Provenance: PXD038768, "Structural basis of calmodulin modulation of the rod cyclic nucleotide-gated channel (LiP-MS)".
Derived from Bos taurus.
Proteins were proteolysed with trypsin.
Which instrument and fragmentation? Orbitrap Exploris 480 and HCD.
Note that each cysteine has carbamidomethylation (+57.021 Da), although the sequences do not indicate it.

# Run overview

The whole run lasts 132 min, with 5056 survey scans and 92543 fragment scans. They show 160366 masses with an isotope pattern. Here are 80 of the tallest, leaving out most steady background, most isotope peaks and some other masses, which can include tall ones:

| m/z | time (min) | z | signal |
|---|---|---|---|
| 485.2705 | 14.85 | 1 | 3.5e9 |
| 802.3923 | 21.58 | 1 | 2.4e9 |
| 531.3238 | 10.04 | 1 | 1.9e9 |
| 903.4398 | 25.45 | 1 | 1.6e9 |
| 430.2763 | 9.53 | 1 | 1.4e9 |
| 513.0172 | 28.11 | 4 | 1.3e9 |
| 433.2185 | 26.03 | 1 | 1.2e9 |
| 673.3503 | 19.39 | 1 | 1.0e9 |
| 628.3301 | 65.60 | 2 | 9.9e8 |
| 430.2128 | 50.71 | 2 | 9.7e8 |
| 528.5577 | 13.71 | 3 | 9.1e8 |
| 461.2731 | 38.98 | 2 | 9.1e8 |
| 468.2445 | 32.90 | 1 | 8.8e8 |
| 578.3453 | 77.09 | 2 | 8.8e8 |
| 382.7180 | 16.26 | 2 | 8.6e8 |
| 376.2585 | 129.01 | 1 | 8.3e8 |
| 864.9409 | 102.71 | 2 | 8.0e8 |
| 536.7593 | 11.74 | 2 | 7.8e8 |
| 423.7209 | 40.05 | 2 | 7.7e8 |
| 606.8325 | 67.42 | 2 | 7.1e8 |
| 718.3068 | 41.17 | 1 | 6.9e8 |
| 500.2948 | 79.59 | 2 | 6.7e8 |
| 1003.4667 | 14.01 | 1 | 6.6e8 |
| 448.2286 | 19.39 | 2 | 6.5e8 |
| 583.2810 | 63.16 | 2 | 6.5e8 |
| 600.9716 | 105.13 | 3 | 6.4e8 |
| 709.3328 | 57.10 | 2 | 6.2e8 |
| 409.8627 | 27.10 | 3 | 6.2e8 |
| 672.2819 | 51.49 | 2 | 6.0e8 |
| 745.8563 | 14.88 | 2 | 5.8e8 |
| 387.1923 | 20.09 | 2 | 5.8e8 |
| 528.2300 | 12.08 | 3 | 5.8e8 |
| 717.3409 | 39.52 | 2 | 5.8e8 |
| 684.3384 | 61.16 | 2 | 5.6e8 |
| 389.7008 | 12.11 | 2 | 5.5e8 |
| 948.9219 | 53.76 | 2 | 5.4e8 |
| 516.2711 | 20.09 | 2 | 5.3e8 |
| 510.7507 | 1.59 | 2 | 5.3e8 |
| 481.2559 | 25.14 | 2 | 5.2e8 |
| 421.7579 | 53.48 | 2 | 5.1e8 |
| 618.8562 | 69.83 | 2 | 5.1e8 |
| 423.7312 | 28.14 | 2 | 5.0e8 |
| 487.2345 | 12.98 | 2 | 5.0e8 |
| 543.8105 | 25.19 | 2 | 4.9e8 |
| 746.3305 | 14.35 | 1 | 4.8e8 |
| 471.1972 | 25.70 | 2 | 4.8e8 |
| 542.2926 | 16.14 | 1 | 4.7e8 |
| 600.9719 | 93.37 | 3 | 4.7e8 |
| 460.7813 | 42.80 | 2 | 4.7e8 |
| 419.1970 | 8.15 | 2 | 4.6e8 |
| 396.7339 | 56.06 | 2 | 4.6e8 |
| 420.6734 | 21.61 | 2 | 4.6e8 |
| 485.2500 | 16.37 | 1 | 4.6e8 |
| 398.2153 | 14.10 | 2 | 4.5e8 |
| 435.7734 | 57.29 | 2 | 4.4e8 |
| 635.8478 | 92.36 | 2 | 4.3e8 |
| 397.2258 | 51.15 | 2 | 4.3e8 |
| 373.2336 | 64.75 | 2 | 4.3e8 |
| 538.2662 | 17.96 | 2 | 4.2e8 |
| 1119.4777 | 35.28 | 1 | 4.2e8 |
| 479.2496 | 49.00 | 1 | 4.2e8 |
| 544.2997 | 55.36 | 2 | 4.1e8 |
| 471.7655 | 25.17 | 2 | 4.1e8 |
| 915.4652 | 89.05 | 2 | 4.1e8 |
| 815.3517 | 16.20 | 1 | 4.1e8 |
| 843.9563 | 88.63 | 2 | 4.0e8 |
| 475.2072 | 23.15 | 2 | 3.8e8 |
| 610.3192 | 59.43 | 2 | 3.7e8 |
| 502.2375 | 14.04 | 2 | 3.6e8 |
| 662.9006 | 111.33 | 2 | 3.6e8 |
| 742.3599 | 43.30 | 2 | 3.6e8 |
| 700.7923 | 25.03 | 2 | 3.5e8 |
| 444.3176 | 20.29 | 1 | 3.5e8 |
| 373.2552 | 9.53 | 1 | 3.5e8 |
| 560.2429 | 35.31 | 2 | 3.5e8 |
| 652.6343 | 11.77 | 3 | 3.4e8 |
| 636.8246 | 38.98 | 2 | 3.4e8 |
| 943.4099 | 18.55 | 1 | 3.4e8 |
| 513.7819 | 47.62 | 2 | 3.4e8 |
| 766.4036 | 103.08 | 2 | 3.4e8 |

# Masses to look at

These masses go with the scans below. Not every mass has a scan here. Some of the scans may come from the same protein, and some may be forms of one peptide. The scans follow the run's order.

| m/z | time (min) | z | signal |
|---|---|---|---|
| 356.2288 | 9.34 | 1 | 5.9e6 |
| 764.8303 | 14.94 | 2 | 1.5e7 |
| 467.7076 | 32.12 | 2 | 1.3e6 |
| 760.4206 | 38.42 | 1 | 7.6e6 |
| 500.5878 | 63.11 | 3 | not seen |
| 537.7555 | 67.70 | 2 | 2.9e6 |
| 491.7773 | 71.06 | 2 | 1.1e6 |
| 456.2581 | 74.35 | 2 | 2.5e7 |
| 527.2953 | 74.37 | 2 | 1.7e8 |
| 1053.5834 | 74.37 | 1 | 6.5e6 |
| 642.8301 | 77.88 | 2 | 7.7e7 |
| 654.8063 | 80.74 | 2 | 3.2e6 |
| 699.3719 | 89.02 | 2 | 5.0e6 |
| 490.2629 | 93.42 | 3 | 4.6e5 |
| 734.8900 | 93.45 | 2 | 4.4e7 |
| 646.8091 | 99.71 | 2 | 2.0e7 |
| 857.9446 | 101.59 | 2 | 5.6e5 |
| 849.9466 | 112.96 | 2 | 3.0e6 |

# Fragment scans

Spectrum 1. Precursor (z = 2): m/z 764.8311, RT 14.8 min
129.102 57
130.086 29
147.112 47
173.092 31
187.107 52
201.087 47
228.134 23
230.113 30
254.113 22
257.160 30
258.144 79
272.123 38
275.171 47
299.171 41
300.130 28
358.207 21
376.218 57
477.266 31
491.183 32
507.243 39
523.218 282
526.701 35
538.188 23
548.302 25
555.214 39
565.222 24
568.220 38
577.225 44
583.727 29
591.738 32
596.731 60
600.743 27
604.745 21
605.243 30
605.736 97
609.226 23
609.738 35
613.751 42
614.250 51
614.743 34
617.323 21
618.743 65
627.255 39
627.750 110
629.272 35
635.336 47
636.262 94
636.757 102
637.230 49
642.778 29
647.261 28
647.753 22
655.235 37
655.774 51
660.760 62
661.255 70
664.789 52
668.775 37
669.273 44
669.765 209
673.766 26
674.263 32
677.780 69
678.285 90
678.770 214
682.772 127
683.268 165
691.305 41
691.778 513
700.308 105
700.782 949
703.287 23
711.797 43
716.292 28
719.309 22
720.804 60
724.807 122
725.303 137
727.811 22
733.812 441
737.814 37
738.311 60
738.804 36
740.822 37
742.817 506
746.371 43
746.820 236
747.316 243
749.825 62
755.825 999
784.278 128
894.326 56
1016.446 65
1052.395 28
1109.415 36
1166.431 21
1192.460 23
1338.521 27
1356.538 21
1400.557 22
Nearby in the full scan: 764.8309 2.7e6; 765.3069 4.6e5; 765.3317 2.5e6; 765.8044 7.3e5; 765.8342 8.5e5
Peak annotations: 147.11 is y1 | 275.17 is y2 | 376.22 is y3 | 477.27 is y4 | 548.30 is y5 | 635.34 is y6 | 629.27 is y11^2 | 664.79 is y12^2 | 700.31 is y13^2 | 201.09 is b2 | 272.12 is b3 | 894.33 is b8 | 1052.40 is b10 | 129.10 is y1-H2O | 130.09 is y1-NH3 | 257.16 is y2-H2O | 258.14 is y2-NH3 | 358.21 is y3-H2O | 617.32 is y6-H2O | 691.31 is y13-H2O^2 | 254.11 is b3-H2O | 173.09 is a2 | 755.83 is prec-H2O^2
Candidate: EAAAQQQESATTQK with a calcium ion in place of two protons (+37.947 Da) (unlocalised)
Assignment confidence: 75%
Other candidates: another sequence or form (prob. 25%)
Source protein: Rhodopsin (RHO, P02699), if the peptide is right

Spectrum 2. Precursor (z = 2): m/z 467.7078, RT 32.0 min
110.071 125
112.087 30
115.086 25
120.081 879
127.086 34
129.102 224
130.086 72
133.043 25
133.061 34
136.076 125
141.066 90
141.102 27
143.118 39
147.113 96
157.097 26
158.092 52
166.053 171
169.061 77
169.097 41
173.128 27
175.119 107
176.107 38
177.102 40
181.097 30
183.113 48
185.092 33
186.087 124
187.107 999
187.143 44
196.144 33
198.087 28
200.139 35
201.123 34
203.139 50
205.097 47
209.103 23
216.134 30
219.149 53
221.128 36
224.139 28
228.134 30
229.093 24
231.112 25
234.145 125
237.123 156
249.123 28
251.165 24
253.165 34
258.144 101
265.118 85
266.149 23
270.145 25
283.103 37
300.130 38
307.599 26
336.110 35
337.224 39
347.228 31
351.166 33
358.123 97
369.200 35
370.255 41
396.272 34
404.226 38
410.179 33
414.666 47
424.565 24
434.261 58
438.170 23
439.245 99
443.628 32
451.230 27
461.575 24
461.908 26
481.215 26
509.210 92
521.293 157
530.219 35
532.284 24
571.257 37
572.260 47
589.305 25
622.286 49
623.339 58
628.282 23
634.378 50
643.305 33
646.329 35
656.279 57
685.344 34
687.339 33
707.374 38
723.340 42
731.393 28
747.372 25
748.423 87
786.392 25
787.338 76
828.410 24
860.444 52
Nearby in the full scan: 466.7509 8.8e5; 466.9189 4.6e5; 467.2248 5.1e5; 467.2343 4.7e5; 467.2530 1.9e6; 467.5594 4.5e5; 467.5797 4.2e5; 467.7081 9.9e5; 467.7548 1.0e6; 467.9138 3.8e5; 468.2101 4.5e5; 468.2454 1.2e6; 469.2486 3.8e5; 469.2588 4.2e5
Peak annotations: 166.05 is y1 | 787.34 is y7 | 205.10 is b2 | 656.28 is b6 | 723.34 is y7-CH4SO | 177.10 is a2 | 628.28 is a6 | 438.17 is internal GENH | 110.07 is immonium H | 120.08 is immonium F
Candidate: FGENHAIM(+15.99)
Assignment confidence: 25%
Other candidates: another sequence or form (prob. 75%)
Source protein: Rhodopsin (RHO, P02699), if the peptide is right

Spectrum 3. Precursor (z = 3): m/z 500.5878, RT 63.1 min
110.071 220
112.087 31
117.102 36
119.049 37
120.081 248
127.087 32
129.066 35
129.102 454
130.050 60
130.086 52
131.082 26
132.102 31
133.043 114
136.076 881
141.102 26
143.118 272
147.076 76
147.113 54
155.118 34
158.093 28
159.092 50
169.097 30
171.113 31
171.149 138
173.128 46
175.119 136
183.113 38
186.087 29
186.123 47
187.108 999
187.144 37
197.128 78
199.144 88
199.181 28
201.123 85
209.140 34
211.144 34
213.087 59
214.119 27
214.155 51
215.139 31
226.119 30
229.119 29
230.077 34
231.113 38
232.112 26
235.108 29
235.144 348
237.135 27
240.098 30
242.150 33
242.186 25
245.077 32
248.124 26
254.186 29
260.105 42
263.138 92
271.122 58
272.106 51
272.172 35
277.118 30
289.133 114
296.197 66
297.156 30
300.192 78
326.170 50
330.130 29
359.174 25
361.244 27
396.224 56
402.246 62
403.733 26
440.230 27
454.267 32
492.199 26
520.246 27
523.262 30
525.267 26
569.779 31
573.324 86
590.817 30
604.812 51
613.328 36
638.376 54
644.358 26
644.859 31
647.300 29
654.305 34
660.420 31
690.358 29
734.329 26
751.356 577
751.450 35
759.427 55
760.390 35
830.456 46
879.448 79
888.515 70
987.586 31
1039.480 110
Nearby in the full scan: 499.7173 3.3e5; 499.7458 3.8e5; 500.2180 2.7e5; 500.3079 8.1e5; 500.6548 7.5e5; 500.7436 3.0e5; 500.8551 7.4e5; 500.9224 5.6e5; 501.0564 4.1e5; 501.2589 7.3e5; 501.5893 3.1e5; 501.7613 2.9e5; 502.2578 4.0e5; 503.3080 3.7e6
Peak annotations: 175.12 is y1 | 523.26 is y4 | 654.31 is y5 | 751.36 is y6 | 879.45 is y7 | 440.23 is y7^2 | 1039.48 is y8 | 520.25 is y8^2 | 569.78 is y9^2 | 263.14 is b2 | 158.09 is y1-NH3 | 734.33 is y6-NH3 | 235.14 is a2 | 359.17 is internal VVC | 112.09 is immonium R-NH3 | 120.08 is immonium F | 133.04 is immonium C(cam) | 136.08 is immonium Y
Candidate: YVVVCKPMSNFR
Assignment confidence: 99%
Source protein: Rhodopsin (RHO, P02699)

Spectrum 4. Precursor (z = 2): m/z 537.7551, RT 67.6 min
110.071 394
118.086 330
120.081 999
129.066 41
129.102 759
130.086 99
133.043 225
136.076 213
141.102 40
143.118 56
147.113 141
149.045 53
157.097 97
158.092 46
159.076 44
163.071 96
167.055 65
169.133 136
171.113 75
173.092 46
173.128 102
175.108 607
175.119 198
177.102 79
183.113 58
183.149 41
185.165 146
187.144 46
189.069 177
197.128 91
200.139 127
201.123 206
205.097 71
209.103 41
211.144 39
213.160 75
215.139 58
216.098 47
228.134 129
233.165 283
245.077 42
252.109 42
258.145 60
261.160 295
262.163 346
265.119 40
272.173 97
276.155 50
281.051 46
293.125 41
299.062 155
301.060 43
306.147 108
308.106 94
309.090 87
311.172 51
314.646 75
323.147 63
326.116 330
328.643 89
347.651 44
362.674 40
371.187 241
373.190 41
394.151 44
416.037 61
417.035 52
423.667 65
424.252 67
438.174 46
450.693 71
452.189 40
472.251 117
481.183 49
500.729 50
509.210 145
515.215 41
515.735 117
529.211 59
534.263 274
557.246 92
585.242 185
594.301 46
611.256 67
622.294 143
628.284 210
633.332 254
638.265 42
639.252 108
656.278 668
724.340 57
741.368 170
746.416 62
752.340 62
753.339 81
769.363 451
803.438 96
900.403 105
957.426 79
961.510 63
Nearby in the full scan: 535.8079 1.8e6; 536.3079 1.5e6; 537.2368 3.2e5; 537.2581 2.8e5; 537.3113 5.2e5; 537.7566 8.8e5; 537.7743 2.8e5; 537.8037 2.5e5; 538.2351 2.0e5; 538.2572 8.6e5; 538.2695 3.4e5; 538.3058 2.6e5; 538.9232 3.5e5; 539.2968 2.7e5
Peak annotations: 118.09 is y1 | 175.11 is y2 | 306.15 is y3 | 741.37 is y7 | 371.19 is y7^2 | 205.10 is b2 | 585.24 is b5 | 293.13 is b5^2 | 656.28 is b6 | 328.64 is b6^2 | 769.36 is b7 | 900.40 is b8 | 957.43 is b9 | 157.10 is y2-H2O | 724.34 is y7-NH3 | 362.67 is y7-NH3^2 | 638.27 is b6-H2O | 639.25 is b6-NH3 | 752.34 is b7-NH3 | 177.10 is a2 | 557.25 is a5 | 628.28 is a6 | 323.15 is internal NHA | 373.19 is internal AIMG | 438.17 is internal GENH | 452.19 is internal ENHA | 110.07 is immonium H | 120.08 is immonium F
Candidate: FGENHAIMGV
Assignment confidence: 99%
Source protein: Rhodopsin (RHO, P02699)

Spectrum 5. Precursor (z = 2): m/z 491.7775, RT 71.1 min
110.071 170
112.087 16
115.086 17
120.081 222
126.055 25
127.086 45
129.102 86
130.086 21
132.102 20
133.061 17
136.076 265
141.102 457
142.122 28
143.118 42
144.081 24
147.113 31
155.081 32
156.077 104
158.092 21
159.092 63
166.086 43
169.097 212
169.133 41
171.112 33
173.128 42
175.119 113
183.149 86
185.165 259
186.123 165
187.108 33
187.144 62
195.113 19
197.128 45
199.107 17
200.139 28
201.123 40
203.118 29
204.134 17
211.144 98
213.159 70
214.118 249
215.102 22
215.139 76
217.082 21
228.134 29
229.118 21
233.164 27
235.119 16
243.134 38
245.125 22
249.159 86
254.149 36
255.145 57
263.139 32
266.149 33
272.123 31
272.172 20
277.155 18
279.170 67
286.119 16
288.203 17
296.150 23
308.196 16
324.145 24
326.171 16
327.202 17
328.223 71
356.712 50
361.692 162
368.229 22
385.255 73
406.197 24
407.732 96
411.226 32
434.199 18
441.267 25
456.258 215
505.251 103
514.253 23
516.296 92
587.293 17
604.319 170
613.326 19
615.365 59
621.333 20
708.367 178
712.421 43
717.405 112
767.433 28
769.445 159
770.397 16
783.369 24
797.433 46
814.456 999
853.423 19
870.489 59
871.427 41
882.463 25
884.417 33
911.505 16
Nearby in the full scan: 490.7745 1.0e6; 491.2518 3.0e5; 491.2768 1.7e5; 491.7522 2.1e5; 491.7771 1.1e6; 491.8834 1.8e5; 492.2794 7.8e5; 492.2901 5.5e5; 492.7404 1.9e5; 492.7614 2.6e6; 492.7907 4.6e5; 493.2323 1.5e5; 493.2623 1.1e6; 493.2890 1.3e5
Peak annotations: 175.12 is y1 | 505.25 is y4 | 604.32 is y5 | 717.41 is y6 | 814.46 is y7 | 407.73 is y7^2 | 911.51 is y8 | 456.26 is y8^2 | 169.10 is b2 | 266.15 is b3 | 158.09 is y1-NH3 | 245.13 is y2-NH3 | 587.29 is y5-NH3 | 797.43 is y7-NH3 | 141.10 is a2 | 308.20 is internal PPL | 112.09 is immonium R-NH3 | 159.09 is immonium W
Candidate: APPLVGWSR
Assignment confidence: 99%
Source protein: Rhodopsin (RHO, P02699)

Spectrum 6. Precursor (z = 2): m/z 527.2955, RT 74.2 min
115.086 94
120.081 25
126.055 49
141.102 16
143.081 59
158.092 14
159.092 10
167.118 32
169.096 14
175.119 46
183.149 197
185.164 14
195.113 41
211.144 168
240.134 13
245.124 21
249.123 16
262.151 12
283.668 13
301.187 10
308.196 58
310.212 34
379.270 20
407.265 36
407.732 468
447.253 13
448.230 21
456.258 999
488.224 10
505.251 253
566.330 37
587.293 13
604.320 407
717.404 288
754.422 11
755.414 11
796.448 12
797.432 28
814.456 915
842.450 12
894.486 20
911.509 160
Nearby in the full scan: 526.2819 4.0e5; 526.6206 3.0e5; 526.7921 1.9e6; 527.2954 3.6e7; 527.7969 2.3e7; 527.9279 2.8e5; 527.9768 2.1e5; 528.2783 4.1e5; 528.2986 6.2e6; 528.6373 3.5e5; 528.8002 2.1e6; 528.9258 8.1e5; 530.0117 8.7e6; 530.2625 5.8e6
Relative to scan 5, this peptide measures about 71.04 Da heavier. Shared peaks include that scan's y1, y4, y5, y6, y7, y7^2, y8 and y8^2. Moved by the same mass: that scan's b2 to 240.13 (b3 here).
Peak annotations: 175.12 is y1 | 262.15 is y2 | 448.23 is y3 | 505.25 is y4 | 604.32 is y5 | 717.40 is y6 | 814.46 is y7 | 407.73 is y7^2 | 911.51 is y8 | 456.26 is y8^2 | 143.08 is b2 | 240.13 is b3 | 158.09 is y1-NH3 | 245.12 is y2-NH3 | 488.22 is y4-NH3 | 587.29 is y5-NH3 | 796.45 is y7-H2O | 797.43 is y7-NH3 | 894.49 is y8-NH3 | 447.25 is y8-H2O^2 | 115.09 is a2 | 141.10 is internal AP-CO | 167.12 is internal PP-CO | 169.10 is internal AP | 183.15 is internal PL-CO | 195.11 is internal PP | 211.14 is internal PL | 308.20 is internal PPL | 310.21 is internal PLV | 407.27 is internal PPLV | 159.09 is immonium W
Candidate: AAPPLVGWSR
Assignment confidence: 99%
Source protein: Rhodopsin (RHO, P02699)

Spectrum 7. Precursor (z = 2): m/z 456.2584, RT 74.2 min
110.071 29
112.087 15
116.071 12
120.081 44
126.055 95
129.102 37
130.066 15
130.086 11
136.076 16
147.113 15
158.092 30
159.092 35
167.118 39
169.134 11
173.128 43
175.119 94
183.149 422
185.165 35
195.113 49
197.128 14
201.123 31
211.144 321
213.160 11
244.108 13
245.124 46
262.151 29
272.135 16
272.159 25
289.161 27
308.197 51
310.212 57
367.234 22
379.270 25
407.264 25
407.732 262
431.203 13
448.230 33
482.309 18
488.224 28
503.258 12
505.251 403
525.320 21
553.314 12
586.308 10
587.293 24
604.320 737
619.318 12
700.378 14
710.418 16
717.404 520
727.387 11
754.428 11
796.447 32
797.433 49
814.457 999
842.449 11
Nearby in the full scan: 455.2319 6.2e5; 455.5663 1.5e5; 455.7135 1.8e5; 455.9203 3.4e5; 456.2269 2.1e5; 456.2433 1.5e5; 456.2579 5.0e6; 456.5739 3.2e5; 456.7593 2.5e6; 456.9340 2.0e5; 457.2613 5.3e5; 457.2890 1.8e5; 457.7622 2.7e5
Against scan 5, the neutral mass is about 71.04 Da lighter. Recurring here: scan 5's y1, y4, y5, y6, y7 and y7^2. Moved by the same mass: scan 5's b3 to 195.11 (b2 here).
Peak annotations: 175.12 is y1 | 262.15 is y2 | 448.23 is y3 | 505.25 is y4 | 604.32 is y5 | 717.40 is y6 | 814.46 is y7 | 407.73 is y7^2 | 195.11 is b2 | 308.20 is b3 | 407.26 is b4 | 158.09 is y1-NH3 | 245.12 is y2-NH3 | 431.20 is y3-NH3 | 488.22 is y4-NH3 | 586.31 is y5-H2O | 587.29 is y5-NH3 | 700.38 is y6-NH3 | 796.45 is y7-H2O | 797.43 is y7-NH3 | 167.12 is a2 | 379.27 is a4 | 183.15 is internal PL-CO | 185.17 is internal LV-CO | 211.14 is internal PL | 213.16 is internal LV | 244.11 is internal GW | 310.21 is internal PLV | 367.23 is internal PLVG | 553.31 is internal PLVGW | 112.09 is immonium R-NH3 | 159.09 is immonium W
Candidate: PPLVGWSR
Assignment confidence: 99%
Source protein: Rhodopsin (RHO, P02699)

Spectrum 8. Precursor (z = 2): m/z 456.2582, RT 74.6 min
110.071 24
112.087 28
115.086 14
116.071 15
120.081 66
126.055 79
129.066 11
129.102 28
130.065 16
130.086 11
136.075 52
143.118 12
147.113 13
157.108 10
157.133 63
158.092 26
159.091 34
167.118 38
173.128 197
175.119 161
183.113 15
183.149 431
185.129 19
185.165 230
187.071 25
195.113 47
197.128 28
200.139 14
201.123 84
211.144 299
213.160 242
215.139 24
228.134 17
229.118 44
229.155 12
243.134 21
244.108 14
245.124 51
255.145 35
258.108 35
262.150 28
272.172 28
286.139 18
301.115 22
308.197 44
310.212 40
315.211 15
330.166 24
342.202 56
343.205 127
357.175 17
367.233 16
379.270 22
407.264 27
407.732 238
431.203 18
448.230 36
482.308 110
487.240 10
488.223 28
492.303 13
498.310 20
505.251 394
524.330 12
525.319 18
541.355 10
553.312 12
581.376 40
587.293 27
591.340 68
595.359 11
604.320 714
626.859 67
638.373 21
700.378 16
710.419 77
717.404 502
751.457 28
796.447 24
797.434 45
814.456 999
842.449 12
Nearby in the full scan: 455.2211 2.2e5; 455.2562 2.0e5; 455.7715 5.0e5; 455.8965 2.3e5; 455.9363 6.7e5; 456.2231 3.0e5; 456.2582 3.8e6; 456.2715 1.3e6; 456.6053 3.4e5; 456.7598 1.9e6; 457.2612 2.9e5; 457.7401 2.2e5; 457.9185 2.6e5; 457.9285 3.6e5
Same precursor as scan 7 and at about the same time. Shared peaks include that scan's y1, y2, y3, y4, y5, y6, y7 and y7^2.
Peak annotations: 175.12 is y1 | 262.15 is y2 | 448.23 is y3 | 505.25 is y4 | 604.32 is y5 | 717.40 is y6 | 814.46 is y7 | 407.73 is y7^2 | 195.11 is b2 | 308.20 is b3 | 407.26 is b4 | 157.11 is y1-H2O | 158.09 is y1-NH3 | 245.12 is y2-NH3 | 431.20 is y3-NH3 | 487.24 is y4-H2O | 488.22 is y4-NH3 | 587.29 is y5-NH3 | 700.38 is y6-NH3 | 796.45 is y7-H2O | 797.43 is y7-NH3 | 167.12 is a2 | 379.27 is a4 | 183.15 is internal PL-CO | 185.17 is internal LV-CO | 211.14 is internal PL | 213.16 is internal LV | 244.11 is internal GW | 310.21 is internal PLV | 367.23 is internal PLVG | 553.31 is internal PLVGW | 112.09 is immonium R-NH3 | 159.09 is immonium W
Candidate: PPLVGWSR
Assignment confidence: 99%
Source protein: Rhodopsin (RHO, P02699)

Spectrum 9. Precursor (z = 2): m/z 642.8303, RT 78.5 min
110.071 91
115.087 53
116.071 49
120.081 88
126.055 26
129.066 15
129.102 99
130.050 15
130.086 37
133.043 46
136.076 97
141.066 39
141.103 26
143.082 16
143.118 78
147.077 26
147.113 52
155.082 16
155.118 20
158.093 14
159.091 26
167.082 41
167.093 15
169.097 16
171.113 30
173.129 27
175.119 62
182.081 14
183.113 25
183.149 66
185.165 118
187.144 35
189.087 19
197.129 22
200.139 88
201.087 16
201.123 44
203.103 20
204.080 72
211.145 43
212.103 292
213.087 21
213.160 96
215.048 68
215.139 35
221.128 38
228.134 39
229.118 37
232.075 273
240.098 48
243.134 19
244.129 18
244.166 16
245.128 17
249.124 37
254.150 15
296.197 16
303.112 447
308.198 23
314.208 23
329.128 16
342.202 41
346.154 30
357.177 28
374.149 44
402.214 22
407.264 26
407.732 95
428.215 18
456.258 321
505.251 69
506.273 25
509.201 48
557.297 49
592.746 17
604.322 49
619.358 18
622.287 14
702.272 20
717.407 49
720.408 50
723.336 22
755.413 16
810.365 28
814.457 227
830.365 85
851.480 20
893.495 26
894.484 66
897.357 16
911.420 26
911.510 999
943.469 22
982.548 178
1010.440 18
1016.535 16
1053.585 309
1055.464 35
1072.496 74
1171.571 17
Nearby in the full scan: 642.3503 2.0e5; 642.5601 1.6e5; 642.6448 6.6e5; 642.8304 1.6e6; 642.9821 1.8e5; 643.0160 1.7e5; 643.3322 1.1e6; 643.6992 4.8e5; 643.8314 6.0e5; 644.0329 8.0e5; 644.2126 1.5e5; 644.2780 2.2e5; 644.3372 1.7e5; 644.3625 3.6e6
Compared with scan 6, the neutral mass is about 231.07 Da heavier. Shared peaks include that scan's y1, y4, y5, y6, y7, y7^2, y8 and y8^2. Shifted by that mass: scan 6's b2 to 374.15 (b4 here).
Peak annotations: 175.12 is y1 | 505.25 is y4 | 604.32 is y5 | 717.41 is y6 | 814.46 is y7 | 407.73 is y7^2 | 911.51 is y8 | 456.26 is y8^2 | 982.55 is y9 | 1053.59 is y10 | 232.08 is b2 | 303.11 is b3 | 374.15 is b4 | 158.09 is y1-NH3 | 245.13 is y2-NH3 | 893.50 is y8-H2O | 894.48 is y8-NH3 | 204.08 is a2 | 346.15 is a4 | 115.09 is internal AA-CO | 141.10 is internal AP-CO | 143.08 is internal AA | 169.10 is internal AP | 183.15 is internal PL-CO | 185.17 is internal LV-CO | 211.15 is internal PL | 213.16 is internal LV | 308.20 is internal PPL | 407.26 is internal PPLV | 133.04 is immonium C(cam) | 159.09 is immonium W
Candidate: ACAAPPLVGWSR
Assignment confidence: 99%
Source protein: Rhodopsin (RHO, P02699)

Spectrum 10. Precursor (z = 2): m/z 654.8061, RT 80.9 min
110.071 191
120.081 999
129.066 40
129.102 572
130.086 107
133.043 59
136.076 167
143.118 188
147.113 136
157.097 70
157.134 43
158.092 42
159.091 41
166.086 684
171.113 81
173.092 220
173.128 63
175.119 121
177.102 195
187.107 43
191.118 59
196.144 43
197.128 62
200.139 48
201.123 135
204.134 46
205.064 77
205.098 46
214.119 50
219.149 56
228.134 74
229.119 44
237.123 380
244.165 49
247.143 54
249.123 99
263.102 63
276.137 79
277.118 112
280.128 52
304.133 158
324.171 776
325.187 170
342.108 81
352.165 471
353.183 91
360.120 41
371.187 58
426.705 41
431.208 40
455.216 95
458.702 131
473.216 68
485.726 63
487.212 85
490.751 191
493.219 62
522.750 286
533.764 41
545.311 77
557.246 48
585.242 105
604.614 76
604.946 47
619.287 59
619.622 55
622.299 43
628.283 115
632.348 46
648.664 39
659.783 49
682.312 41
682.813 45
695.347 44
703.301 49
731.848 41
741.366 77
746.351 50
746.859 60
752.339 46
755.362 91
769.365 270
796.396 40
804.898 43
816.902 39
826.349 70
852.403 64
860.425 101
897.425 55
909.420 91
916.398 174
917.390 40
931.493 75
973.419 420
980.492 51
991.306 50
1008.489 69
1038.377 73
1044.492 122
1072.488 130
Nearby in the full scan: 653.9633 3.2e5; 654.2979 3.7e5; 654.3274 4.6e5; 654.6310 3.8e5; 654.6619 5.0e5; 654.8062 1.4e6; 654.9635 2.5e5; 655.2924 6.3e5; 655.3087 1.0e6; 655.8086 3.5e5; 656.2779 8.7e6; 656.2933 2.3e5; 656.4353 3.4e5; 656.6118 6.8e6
Relative to scan 4, the neutral mass is about 234.10 Da heavier. The peaks in common include scan 4's b2, b5 and b7.
Peak annotations: 166.09 is y1 | 237.12 is y2 | 205.10 is b2 | 585.24 is b5 | 769.37 is b7 | 916.40 is b8 | 458.70 is b8^2 | 973.42 is b9 | 487.21 is b9^2 | 1072.49 is b10 | 752.34 is b7-NH3 | 852.40 is b8-CH4SO | 909.42 is b9-CH4SO | 1008.49 is b10-CH4SO | 177.10 is a2 | 557.25 is a5 | 741.37 is a7 | 1044.49 is a10 | 228.13 is internal GVA | 304.13 is internal M(+15.99)GV | 110.07 is immonium H | 120.08 is immonium F
Candidate: FGENHAIM(+15.99)GVAF
Assignment confidence: 99%
Source protein: Rhodopsin (RHO, P02699)

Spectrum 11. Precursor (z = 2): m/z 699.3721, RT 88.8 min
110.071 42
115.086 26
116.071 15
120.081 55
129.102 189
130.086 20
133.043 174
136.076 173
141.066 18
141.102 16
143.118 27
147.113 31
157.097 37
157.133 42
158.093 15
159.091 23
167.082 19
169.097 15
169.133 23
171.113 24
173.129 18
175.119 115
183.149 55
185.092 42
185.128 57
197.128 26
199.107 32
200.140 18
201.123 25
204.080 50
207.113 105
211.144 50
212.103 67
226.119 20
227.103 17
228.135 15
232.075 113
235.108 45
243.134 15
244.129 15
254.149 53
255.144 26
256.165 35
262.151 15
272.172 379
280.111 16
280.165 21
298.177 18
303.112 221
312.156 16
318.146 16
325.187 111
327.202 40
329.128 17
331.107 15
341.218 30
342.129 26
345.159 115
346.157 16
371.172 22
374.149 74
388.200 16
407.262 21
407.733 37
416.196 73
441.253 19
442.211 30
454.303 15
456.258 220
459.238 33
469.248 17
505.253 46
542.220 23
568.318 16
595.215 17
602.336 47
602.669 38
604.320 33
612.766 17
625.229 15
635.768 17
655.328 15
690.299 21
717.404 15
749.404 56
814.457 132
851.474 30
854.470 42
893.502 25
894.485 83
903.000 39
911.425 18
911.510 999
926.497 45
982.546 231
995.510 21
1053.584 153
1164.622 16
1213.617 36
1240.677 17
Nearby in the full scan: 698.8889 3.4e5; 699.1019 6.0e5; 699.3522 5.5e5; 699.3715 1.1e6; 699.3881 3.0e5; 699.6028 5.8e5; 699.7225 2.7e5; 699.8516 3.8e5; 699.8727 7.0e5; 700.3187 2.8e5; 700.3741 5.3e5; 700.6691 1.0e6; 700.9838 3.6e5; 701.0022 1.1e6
Against scan 9, the neutral mass is about 113.08 Da heavier. Recurring here: scan 9's y5, y6, y7, y7^2, y8, y8^2, y9 and y10. Moved by the same mass: scan 9's b2 to 345.16 (b3 here), b3 to 416.20 (b4 here).
Peak annotations: 175.12 is y1 | 262.15 is y2 | 505.25 is y4 | 604.32 is y5 | 717.40 is y6 | 814.46 is y7 | 407.73 is y7^2 | 911.51 is y8 | 456.26 is y8^2 | 982.55 is y9 | 1053.58 is y10 | 1213.62 is y11 | 185.13 is b2 | 345.16 is b3 | 416.20 is b4 | 158.09 is y1-NH3 | 894.49 is y8-NH3 | 157.13 is a2 | 388.20 is a4 | 129.10 is internal VG-CO | 141.10 is internal AP-CO | 157.10 is internal VG | 169.10 is internal AP | 183.15 is internal PL-CO | 204.08 is internal AC-CO | 211.14 is internal PL | 232.08 is internal AC | 303.11 is internal ACA | 374.15 is internal ACAA | 407.26 is internal PPLV | 133.04 is immonium C(cam) | 159.09 is immonium W
Candidate: LACAAPPLVGWSR
Assignment confidence: 99%
Source protein: Rhodopsin (RHO, P02699)

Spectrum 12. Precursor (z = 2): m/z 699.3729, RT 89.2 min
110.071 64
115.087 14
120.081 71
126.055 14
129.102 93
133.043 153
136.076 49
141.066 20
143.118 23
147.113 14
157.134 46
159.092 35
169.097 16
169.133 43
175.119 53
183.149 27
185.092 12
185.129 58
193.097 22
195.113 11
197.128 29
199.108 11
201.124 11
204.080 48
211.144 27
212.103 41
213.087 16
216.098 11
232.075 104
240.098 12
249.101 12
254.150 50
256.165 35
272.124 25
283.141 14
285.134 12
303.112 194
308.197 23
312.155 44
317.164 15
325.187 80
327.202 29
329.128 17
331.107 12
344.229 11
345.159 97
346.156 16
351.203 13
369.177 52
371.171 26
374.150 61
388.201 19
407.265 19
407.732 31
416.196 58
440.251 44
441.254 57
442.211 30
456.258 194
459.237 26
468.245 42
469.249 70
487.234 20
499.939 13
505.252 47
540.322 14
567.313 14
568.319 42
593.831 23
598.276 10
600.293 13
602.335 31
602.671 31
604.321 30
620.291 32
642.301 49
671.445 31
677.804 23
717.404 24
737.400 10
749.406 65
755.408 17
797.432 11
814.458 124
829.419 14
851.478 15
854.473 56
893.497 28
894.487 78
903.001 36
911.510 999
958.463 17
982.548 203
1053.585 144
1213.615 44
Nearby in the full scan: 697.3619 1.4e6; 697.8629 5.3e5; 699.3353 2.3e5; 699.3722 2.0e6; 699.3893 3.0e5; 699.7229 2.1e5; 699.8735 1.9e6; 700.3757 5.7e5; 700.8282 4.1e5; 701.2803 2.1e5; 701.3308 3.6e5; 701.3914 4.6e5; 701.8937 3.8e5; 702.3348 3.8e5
Same precursor as scan 11 and at about the same time. The peaks in common include scan 11's y6, y7, y7^2, y8, y8^2, y9, y10 and y11.
Peak annotations: 175.12 is y1 | 505.25 is y4 | 604.32 is y5 | 717.40 is y6 | 814.46 is y7 | 407.73 is y7^2 | 911.51 is y8 | 456.26 is y8^2 | 982.55 is y9 | 1053.59 is y10 | 1213.62 is y11 | 185.13 is b2 | 345.16 is b3 | 416.20 is b4 | 487.23 is b5 | 893.50 is b9 | 797.43 is y7-NH3 | 894.49 is y8-NH3 | 157.13 is a2 | 317.16 is a3 | 388.20 is a4 | 459.24 is a5 | 169.10 is internal AP | 183.15 is internal PL-CO | 195.11 is internal PP | 204.08 is internal AC-CO | 211.14 is internal PL | 232.08 is internal AC | 303.11 is internal ACA | 308.20 is internal PPL | 374.15 is internal ACAA | 407.27 is internal PPLV | 133.04 is immonium C(cam) | 159.09 is immonium W
Candidate: LACAAPPLVGWSR
Assignment confidence: 99%
Source protein: Rhodopsin (RHO, P02699)

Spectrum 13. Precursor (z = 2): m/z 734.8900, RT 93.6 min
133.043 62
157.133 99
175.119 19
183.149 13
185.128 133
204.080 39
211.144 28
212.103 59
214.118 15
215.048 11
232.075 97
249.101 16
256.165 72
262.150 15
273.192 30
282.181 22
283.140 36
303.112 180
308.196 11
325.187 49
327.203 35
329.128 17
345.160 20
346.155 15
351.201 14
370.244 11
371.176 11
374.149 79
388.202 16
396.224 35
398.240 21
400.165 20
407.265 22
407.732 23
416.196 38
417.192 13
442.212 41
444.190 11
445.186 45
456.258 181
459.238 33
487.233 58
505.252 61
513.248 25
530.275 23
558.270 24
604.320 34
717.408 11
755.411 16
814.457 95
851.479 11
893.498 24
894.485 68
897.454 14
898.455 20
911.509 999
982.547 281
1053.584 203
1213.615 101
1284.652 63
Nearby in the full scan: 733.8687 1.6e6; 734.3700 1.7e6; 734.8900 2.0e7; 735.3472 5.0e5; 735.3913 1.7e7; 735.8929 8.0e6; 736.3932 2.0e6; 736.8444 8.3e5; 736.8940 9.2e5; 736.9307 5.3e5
Compared with scan 12, this peptide measures about 71.03 Da heavier. Recurring here: scan 12's y6, y7, y7^2, y8, y8^2, y9, y10 and y11. Shifted by that mass: that scan's b2 to 256.17 (b3 here), b3 to 416.20 (b4 here), b4 to 487.23 (b5 here), b5 to 558.27 (b6 here).
Peak annotations: 175.12 is y1 | 262.15 is y2 | 505.25 is y4 | 604.32 is y5 | 717.41 is y6 | 814.46 is y7 | 407.73 is y7^2 | 911.51 is y8 | 456.26 is y8^2 | 982.55 is y9 | 1053.58 is y10 | 1213.62 is y11 | 1284.65 is y12 | 185.13 is b2 | 256.17 is b3 | 416.20 is b4 | 487.23 is b5 | 558.27 is b6 | 893.50 is y8-H2O | 894.49 is y8-NH3 | 157.13 is a2 | 388.20 is a4 | 459.24 is a5 | 530.28 is a6 | 183.15 is internal PL-CO | 204.08 is internal AC-CO | 211.14 is internal PL | 232.08 is internal AC | 303.11 is internal ACA | 308.20 is internal PPL | 345.16 is internal LAC | 374.15 is internal ACAA | 400.17 is internal CAAP | 407.27 is internal PPLV | 133.04 is immonium C(cam)
Candidate: ALACAAPPLVGWSR
Assignment confidence: 99%
Source protein: Rhodopsin (RHO, P02699)

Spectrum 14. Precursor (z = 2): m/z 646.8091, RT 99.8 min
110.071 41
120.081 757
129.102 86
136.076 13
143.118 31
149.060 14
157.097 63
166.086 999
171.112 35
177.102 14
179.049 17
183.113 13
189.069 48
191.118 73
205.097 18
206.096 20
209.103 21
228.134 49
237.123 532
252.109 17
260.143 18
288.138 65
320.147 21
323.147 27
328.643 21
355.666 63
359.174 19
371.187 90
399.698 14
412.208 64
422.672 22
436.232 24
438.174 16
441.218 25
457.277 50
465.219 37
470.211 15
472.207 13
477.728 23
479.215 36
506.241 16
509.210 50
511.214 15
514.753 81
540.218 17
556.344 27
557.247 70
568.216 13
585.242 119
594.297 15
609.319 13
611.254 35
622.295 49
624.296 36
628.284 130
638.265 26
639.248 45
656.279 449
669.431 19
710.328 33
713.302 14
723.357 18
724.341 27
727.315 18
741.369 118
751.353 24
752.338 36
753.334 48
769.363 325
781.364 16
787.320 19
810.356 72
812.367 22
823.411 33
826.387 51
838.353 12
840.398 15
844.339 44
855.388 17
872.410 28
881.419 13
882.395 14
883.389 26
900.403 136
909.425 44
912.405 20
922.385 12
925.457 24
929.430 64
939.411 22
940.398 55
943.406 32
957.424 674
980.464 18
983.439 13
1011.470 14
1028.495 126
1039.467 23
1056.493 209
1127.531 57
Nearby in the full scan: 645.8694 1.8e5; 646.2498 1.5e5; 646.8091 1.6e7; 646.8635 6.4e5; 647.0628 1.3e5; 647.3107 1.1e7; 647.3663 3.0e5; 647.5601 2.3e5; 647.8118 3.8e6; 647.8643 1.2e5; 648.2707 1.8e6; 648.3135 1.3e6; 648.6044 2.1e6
Compared with scan 10, the neutral mass is about 15.99 Da lighter. The peaks in common include that scan's b2, b5, b7, y1 and y2. Moved by the same mass, divided by the ion's charge: that scan's b8 to 900.40, b9 to 957.42, b9^2 to 479.22, b10 to 1056.49.
Peak annotations: 166.09 is y1 | 237.12 is y2 | 205.10 is b2 | 585.24 is b5 | 656.28 is b6 | 328.64 is b6^2 | 769.36 is b7 | 900.40 is b8 | 957.42 is b9 | 479.22 is b9^2 | 1056.49 is b10 | 1127.53 is b11 | 568.22 is b5-NH3 | 638.27 is b6-H2O | 639.25 is b6-NH3 | 751.35 is b7-H2O | 752.34 is b7-NH3 | 882.40 is b8-H2O | 939.41 is b9-H2O | 940.40 is b9-NH3 | 470.21 is b9-H2O^2 | 1039.47 is b10-NH3 | 177.10 is a2 | 557.25 is a5 | 628.28 is a6 | 741.37 is a7 | 872.41 is a8 | 929.43 is a9 | 1028.50 is a10 | 129.10 is internal GV-CO | 143.12 is internal VA-CO | 157.10 is internal GV | 171.11 is internal VA | 189.07 is internal MG | 209.10 is internal HA | 228.13 is internal GVA | 252.11 is internal NH | 288.14 is internal MGV | 323.15 is internal NHA | 359.17 is internal MGVA | 436.23 is internal NHAI | 438.17 is internal GENH | 110.07 is immonium H | 120.08 is immonium F
Candidate: FGENHAIMGVAF
Assignment confidence: 99%
Source protein: Rhodopsin (RHO, P02699)

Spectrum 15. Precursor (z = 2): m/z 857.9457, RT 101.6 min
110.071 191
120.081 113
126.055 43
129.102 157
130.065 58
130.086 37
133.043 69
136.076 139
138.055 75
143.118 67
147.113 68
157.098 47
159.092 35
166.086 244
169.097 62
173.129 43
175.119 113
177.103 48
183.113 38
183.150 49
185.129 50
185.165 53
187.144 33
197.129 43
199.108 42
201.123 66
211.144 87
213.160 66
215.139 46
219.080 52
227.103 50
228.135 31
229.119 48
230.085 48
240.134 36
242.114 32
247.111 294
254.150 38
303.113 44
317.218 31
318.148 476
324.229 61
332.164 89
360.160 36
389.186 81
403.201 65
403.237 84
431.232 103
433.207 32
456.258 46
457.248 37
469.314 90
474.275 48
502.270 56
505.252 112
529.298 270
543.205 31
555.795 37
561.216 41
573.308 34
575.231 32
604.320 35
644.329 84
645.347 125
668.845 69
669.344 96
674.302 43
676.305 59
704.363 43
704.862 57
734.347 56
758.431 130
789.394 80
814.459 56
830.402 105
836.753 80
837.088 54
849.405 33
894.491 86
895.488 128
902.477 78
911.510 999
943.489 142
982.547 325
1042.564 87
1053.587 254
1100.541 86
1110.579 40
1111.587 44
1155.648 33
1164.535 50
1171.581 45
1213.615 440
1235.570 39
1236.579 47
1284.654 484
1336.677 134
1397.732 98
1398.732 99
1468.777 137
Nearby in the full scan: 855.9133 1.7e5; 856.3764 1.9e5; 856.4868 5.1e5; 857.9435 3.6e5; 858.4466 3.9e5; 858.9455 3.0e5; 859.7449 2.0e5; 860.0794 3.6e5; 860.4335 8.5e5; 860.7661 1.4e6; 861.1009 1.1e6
Against scan 13, the neutral mass is about 246.11 Da heavier. Recurring here: that scan's y5, y7, y8, y8^2, y9, y10, y11 and y12. Moved by the same mass: scan 13's b2 to 431.23 (b4 here), b3 to 502.27 (b5 here).
Peak annotations: 175.12 is y1 | 505.25 is y4 | 604.32 is y5 | 814.46 is y7 | 911.51 is y8 | 456.26 is y8^2 | 982.55 is y9 | 1053.59 is y10 | 1213.62 is y11 | 1284.65 is y12 | 1397.73 is y13 | 1468.78 is y14 | 247.11 is b2 | 318.15 is b3 | 431.23 is b4 | 502.27 is b5 | 894.49 is y8-NH3 | 183.11 is b2-CH4SO | 254.15 is b3-CH4SO | 669.34 is b7-CH4SO | 403.24 is a4 | 474.28 is a5 | 129.10 is internal VG-CO | 157.10 is internal VG | 169.10 is internal AP | 183.15 is internal PL-CO | 185.13 is internal AL | 185.17 is internal LV-CO | 211.14 is internal PL | 213.16 is internal LV | 219.08 is internal M(+15.99)A | 240.13 is internal AAP | 303.11 is internal ACA | 332.16 is internal M(+15.99)AL | 403.20 is internal M(+15.99)ALA | 133.04 is immonium C(cam) | 159.09 is immonium W | 1398.73 is y13 13C
Candidate: VM(+15.99)ALACAAPPLVGWSR
Assignment confidence: 99%
Source protein: Rhodopsin (RHO, P02699)

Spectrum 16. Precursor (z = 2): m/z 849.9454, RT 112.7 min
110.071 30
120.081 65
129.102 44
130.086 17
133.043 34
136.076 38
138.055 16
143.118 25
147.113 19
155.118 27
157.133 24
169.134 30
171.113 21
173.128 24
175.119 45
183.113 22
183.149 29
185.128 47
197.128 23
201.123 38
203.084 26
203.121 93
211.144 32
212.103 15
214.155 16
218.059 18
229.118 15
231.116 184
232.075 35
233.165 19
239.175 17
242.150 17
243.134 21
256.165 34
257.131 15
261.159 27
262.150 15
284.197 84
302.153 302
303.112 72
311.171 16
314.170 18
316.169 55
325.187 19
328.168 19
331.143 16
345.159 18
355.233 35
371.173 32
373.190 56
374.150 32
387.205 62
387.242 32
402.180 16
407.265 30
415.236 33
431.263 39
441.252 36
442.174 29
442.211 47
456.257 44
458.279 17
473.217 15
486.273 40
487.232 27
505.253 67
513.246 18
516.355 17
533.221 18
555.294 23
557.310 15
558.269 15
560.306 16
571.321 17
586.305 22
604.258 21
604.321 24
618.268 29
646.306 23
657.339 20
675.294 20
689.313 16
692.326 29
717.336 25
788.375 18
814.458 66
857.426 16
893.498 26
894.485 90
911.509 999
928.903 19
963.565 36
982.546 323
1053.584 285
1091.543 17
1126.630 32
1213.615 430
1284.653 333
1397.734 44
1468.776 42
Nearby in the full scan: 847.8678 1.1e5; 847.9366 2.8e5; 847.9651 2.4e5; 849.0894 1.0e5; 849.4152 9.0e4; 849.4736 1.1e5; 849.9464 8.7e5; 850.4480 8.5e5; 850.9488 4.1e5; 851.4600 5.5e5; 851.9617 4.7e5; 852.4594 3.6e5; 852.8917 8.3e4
Compared with scan 15, this peptide measures about 16.00 Da lighter. The peaks in common include scan 15's y8, y8^2, y9, y10, y11, y12, y13 and y14. Shifted by that mass: that scan's b2 to 231.12, b3 to 302.15, b4 to 415.24, b5 to 486.27.
Peak annotations: 175.12 is y1 | 262.15 is y2 | 505.25 is y4 | 604.32 is y5 | 814.46 is y7 | 911.51 is y8 | 456.26 is y8^2 | 982.55 is y9 | 1053.58 is y10 | 1213.62 is y11 | 1284.65 is y12 | 1397.73 is y13 | 1468.78 is y14 | 231.12 is b2 | 302.15 is b3 | 415.24 is b4 | 486.27 is b5 | 646.31 is b6 | 717.34 is b7 | 788.38 is b8 | 586.31 is y5-H2O | 893.50 is y8-H2O | 894.49 is y8-NH3 | 203.12 is a2 | 387.24 is a4 | 458.28 is a5 | 157.13 is internal AL-CO | 183.15 is internal PL-CO | 185.13 is internal AL | 203.08 is internal MA | 211.14 is internal PL | 232.08 is internal AC | 256.17 is internal ALA | 303.11 is internal ACA | 316.17 is internal MAL | 345.16 is internal LAC | 374.15 is internal ACAA | 387.21 is internal MALA | 407.27 is internal PPLV | 133.04 is immonium C(cam)
Candidate: VMALACAAPPLVGWSR
Assignment confidence: 99%
Source protein: Rhodopsin (RHO, P02699)

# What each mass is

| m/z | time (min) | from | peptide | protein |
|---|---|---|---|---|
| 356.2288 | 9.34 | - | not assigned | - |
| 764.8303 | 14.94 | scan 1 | EAAAQQQESATTQK plus a calcium ion in place of two protons (+37.947 Da), site not determined (uncertain) | RHO, if the peptide is right |
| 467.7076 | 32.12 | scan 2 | FGENHAIM(+15.99) (only a guess) | RHO, if the peptide is right |
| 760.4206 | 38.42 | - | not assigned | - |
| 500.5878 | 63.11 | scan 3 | YVVVCKPMSNFR | RHO |
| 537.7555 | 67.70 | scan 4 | FGENHAIMGV | RHO |
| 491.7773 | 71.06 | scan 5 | APPLVGWSR | RHO |
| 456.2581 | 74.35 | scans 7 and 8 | PPLVGWSR | RHO |
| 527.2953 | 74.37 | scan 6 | AAPPLVGWSR | RHO |
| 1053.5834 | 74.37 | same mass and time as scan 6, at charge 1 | AAPPLVGWSR | RHO |
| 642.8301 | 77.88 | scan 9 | ACAAPPLVGWSR | RHO |
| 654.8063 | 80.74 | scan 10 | FGENHAIM(+15.99)GVAF | RHO |
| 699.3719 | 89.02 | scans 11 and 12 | LACAAPPLVGWSR | RHO |
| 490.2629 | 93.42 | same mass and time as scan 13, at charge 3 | ALACAAPPLVGWSR | RHO |
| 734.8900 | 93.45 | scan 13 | ALACAAPPLVGWSR | RHO |
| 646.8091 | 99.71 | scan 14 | FGENHAIMGVAF | RHO |
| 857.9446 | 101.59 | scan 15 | VM(+15.99)ALACAAPPLVGWSR | RHO |
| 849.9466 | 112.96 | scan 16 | VMALACAAPPLVGWSR | RHO |

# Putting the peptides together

- Scans 3, 4, 5, 6, 7, 8, 9, 10, 11, 12, 13, 14, 15 and 16: 10 peptides of Rhodopsin (RHO, P02699). These scans cover residues 136-159 and 162-177 of its 348 residues. Scans 1 and 2 may belong here too.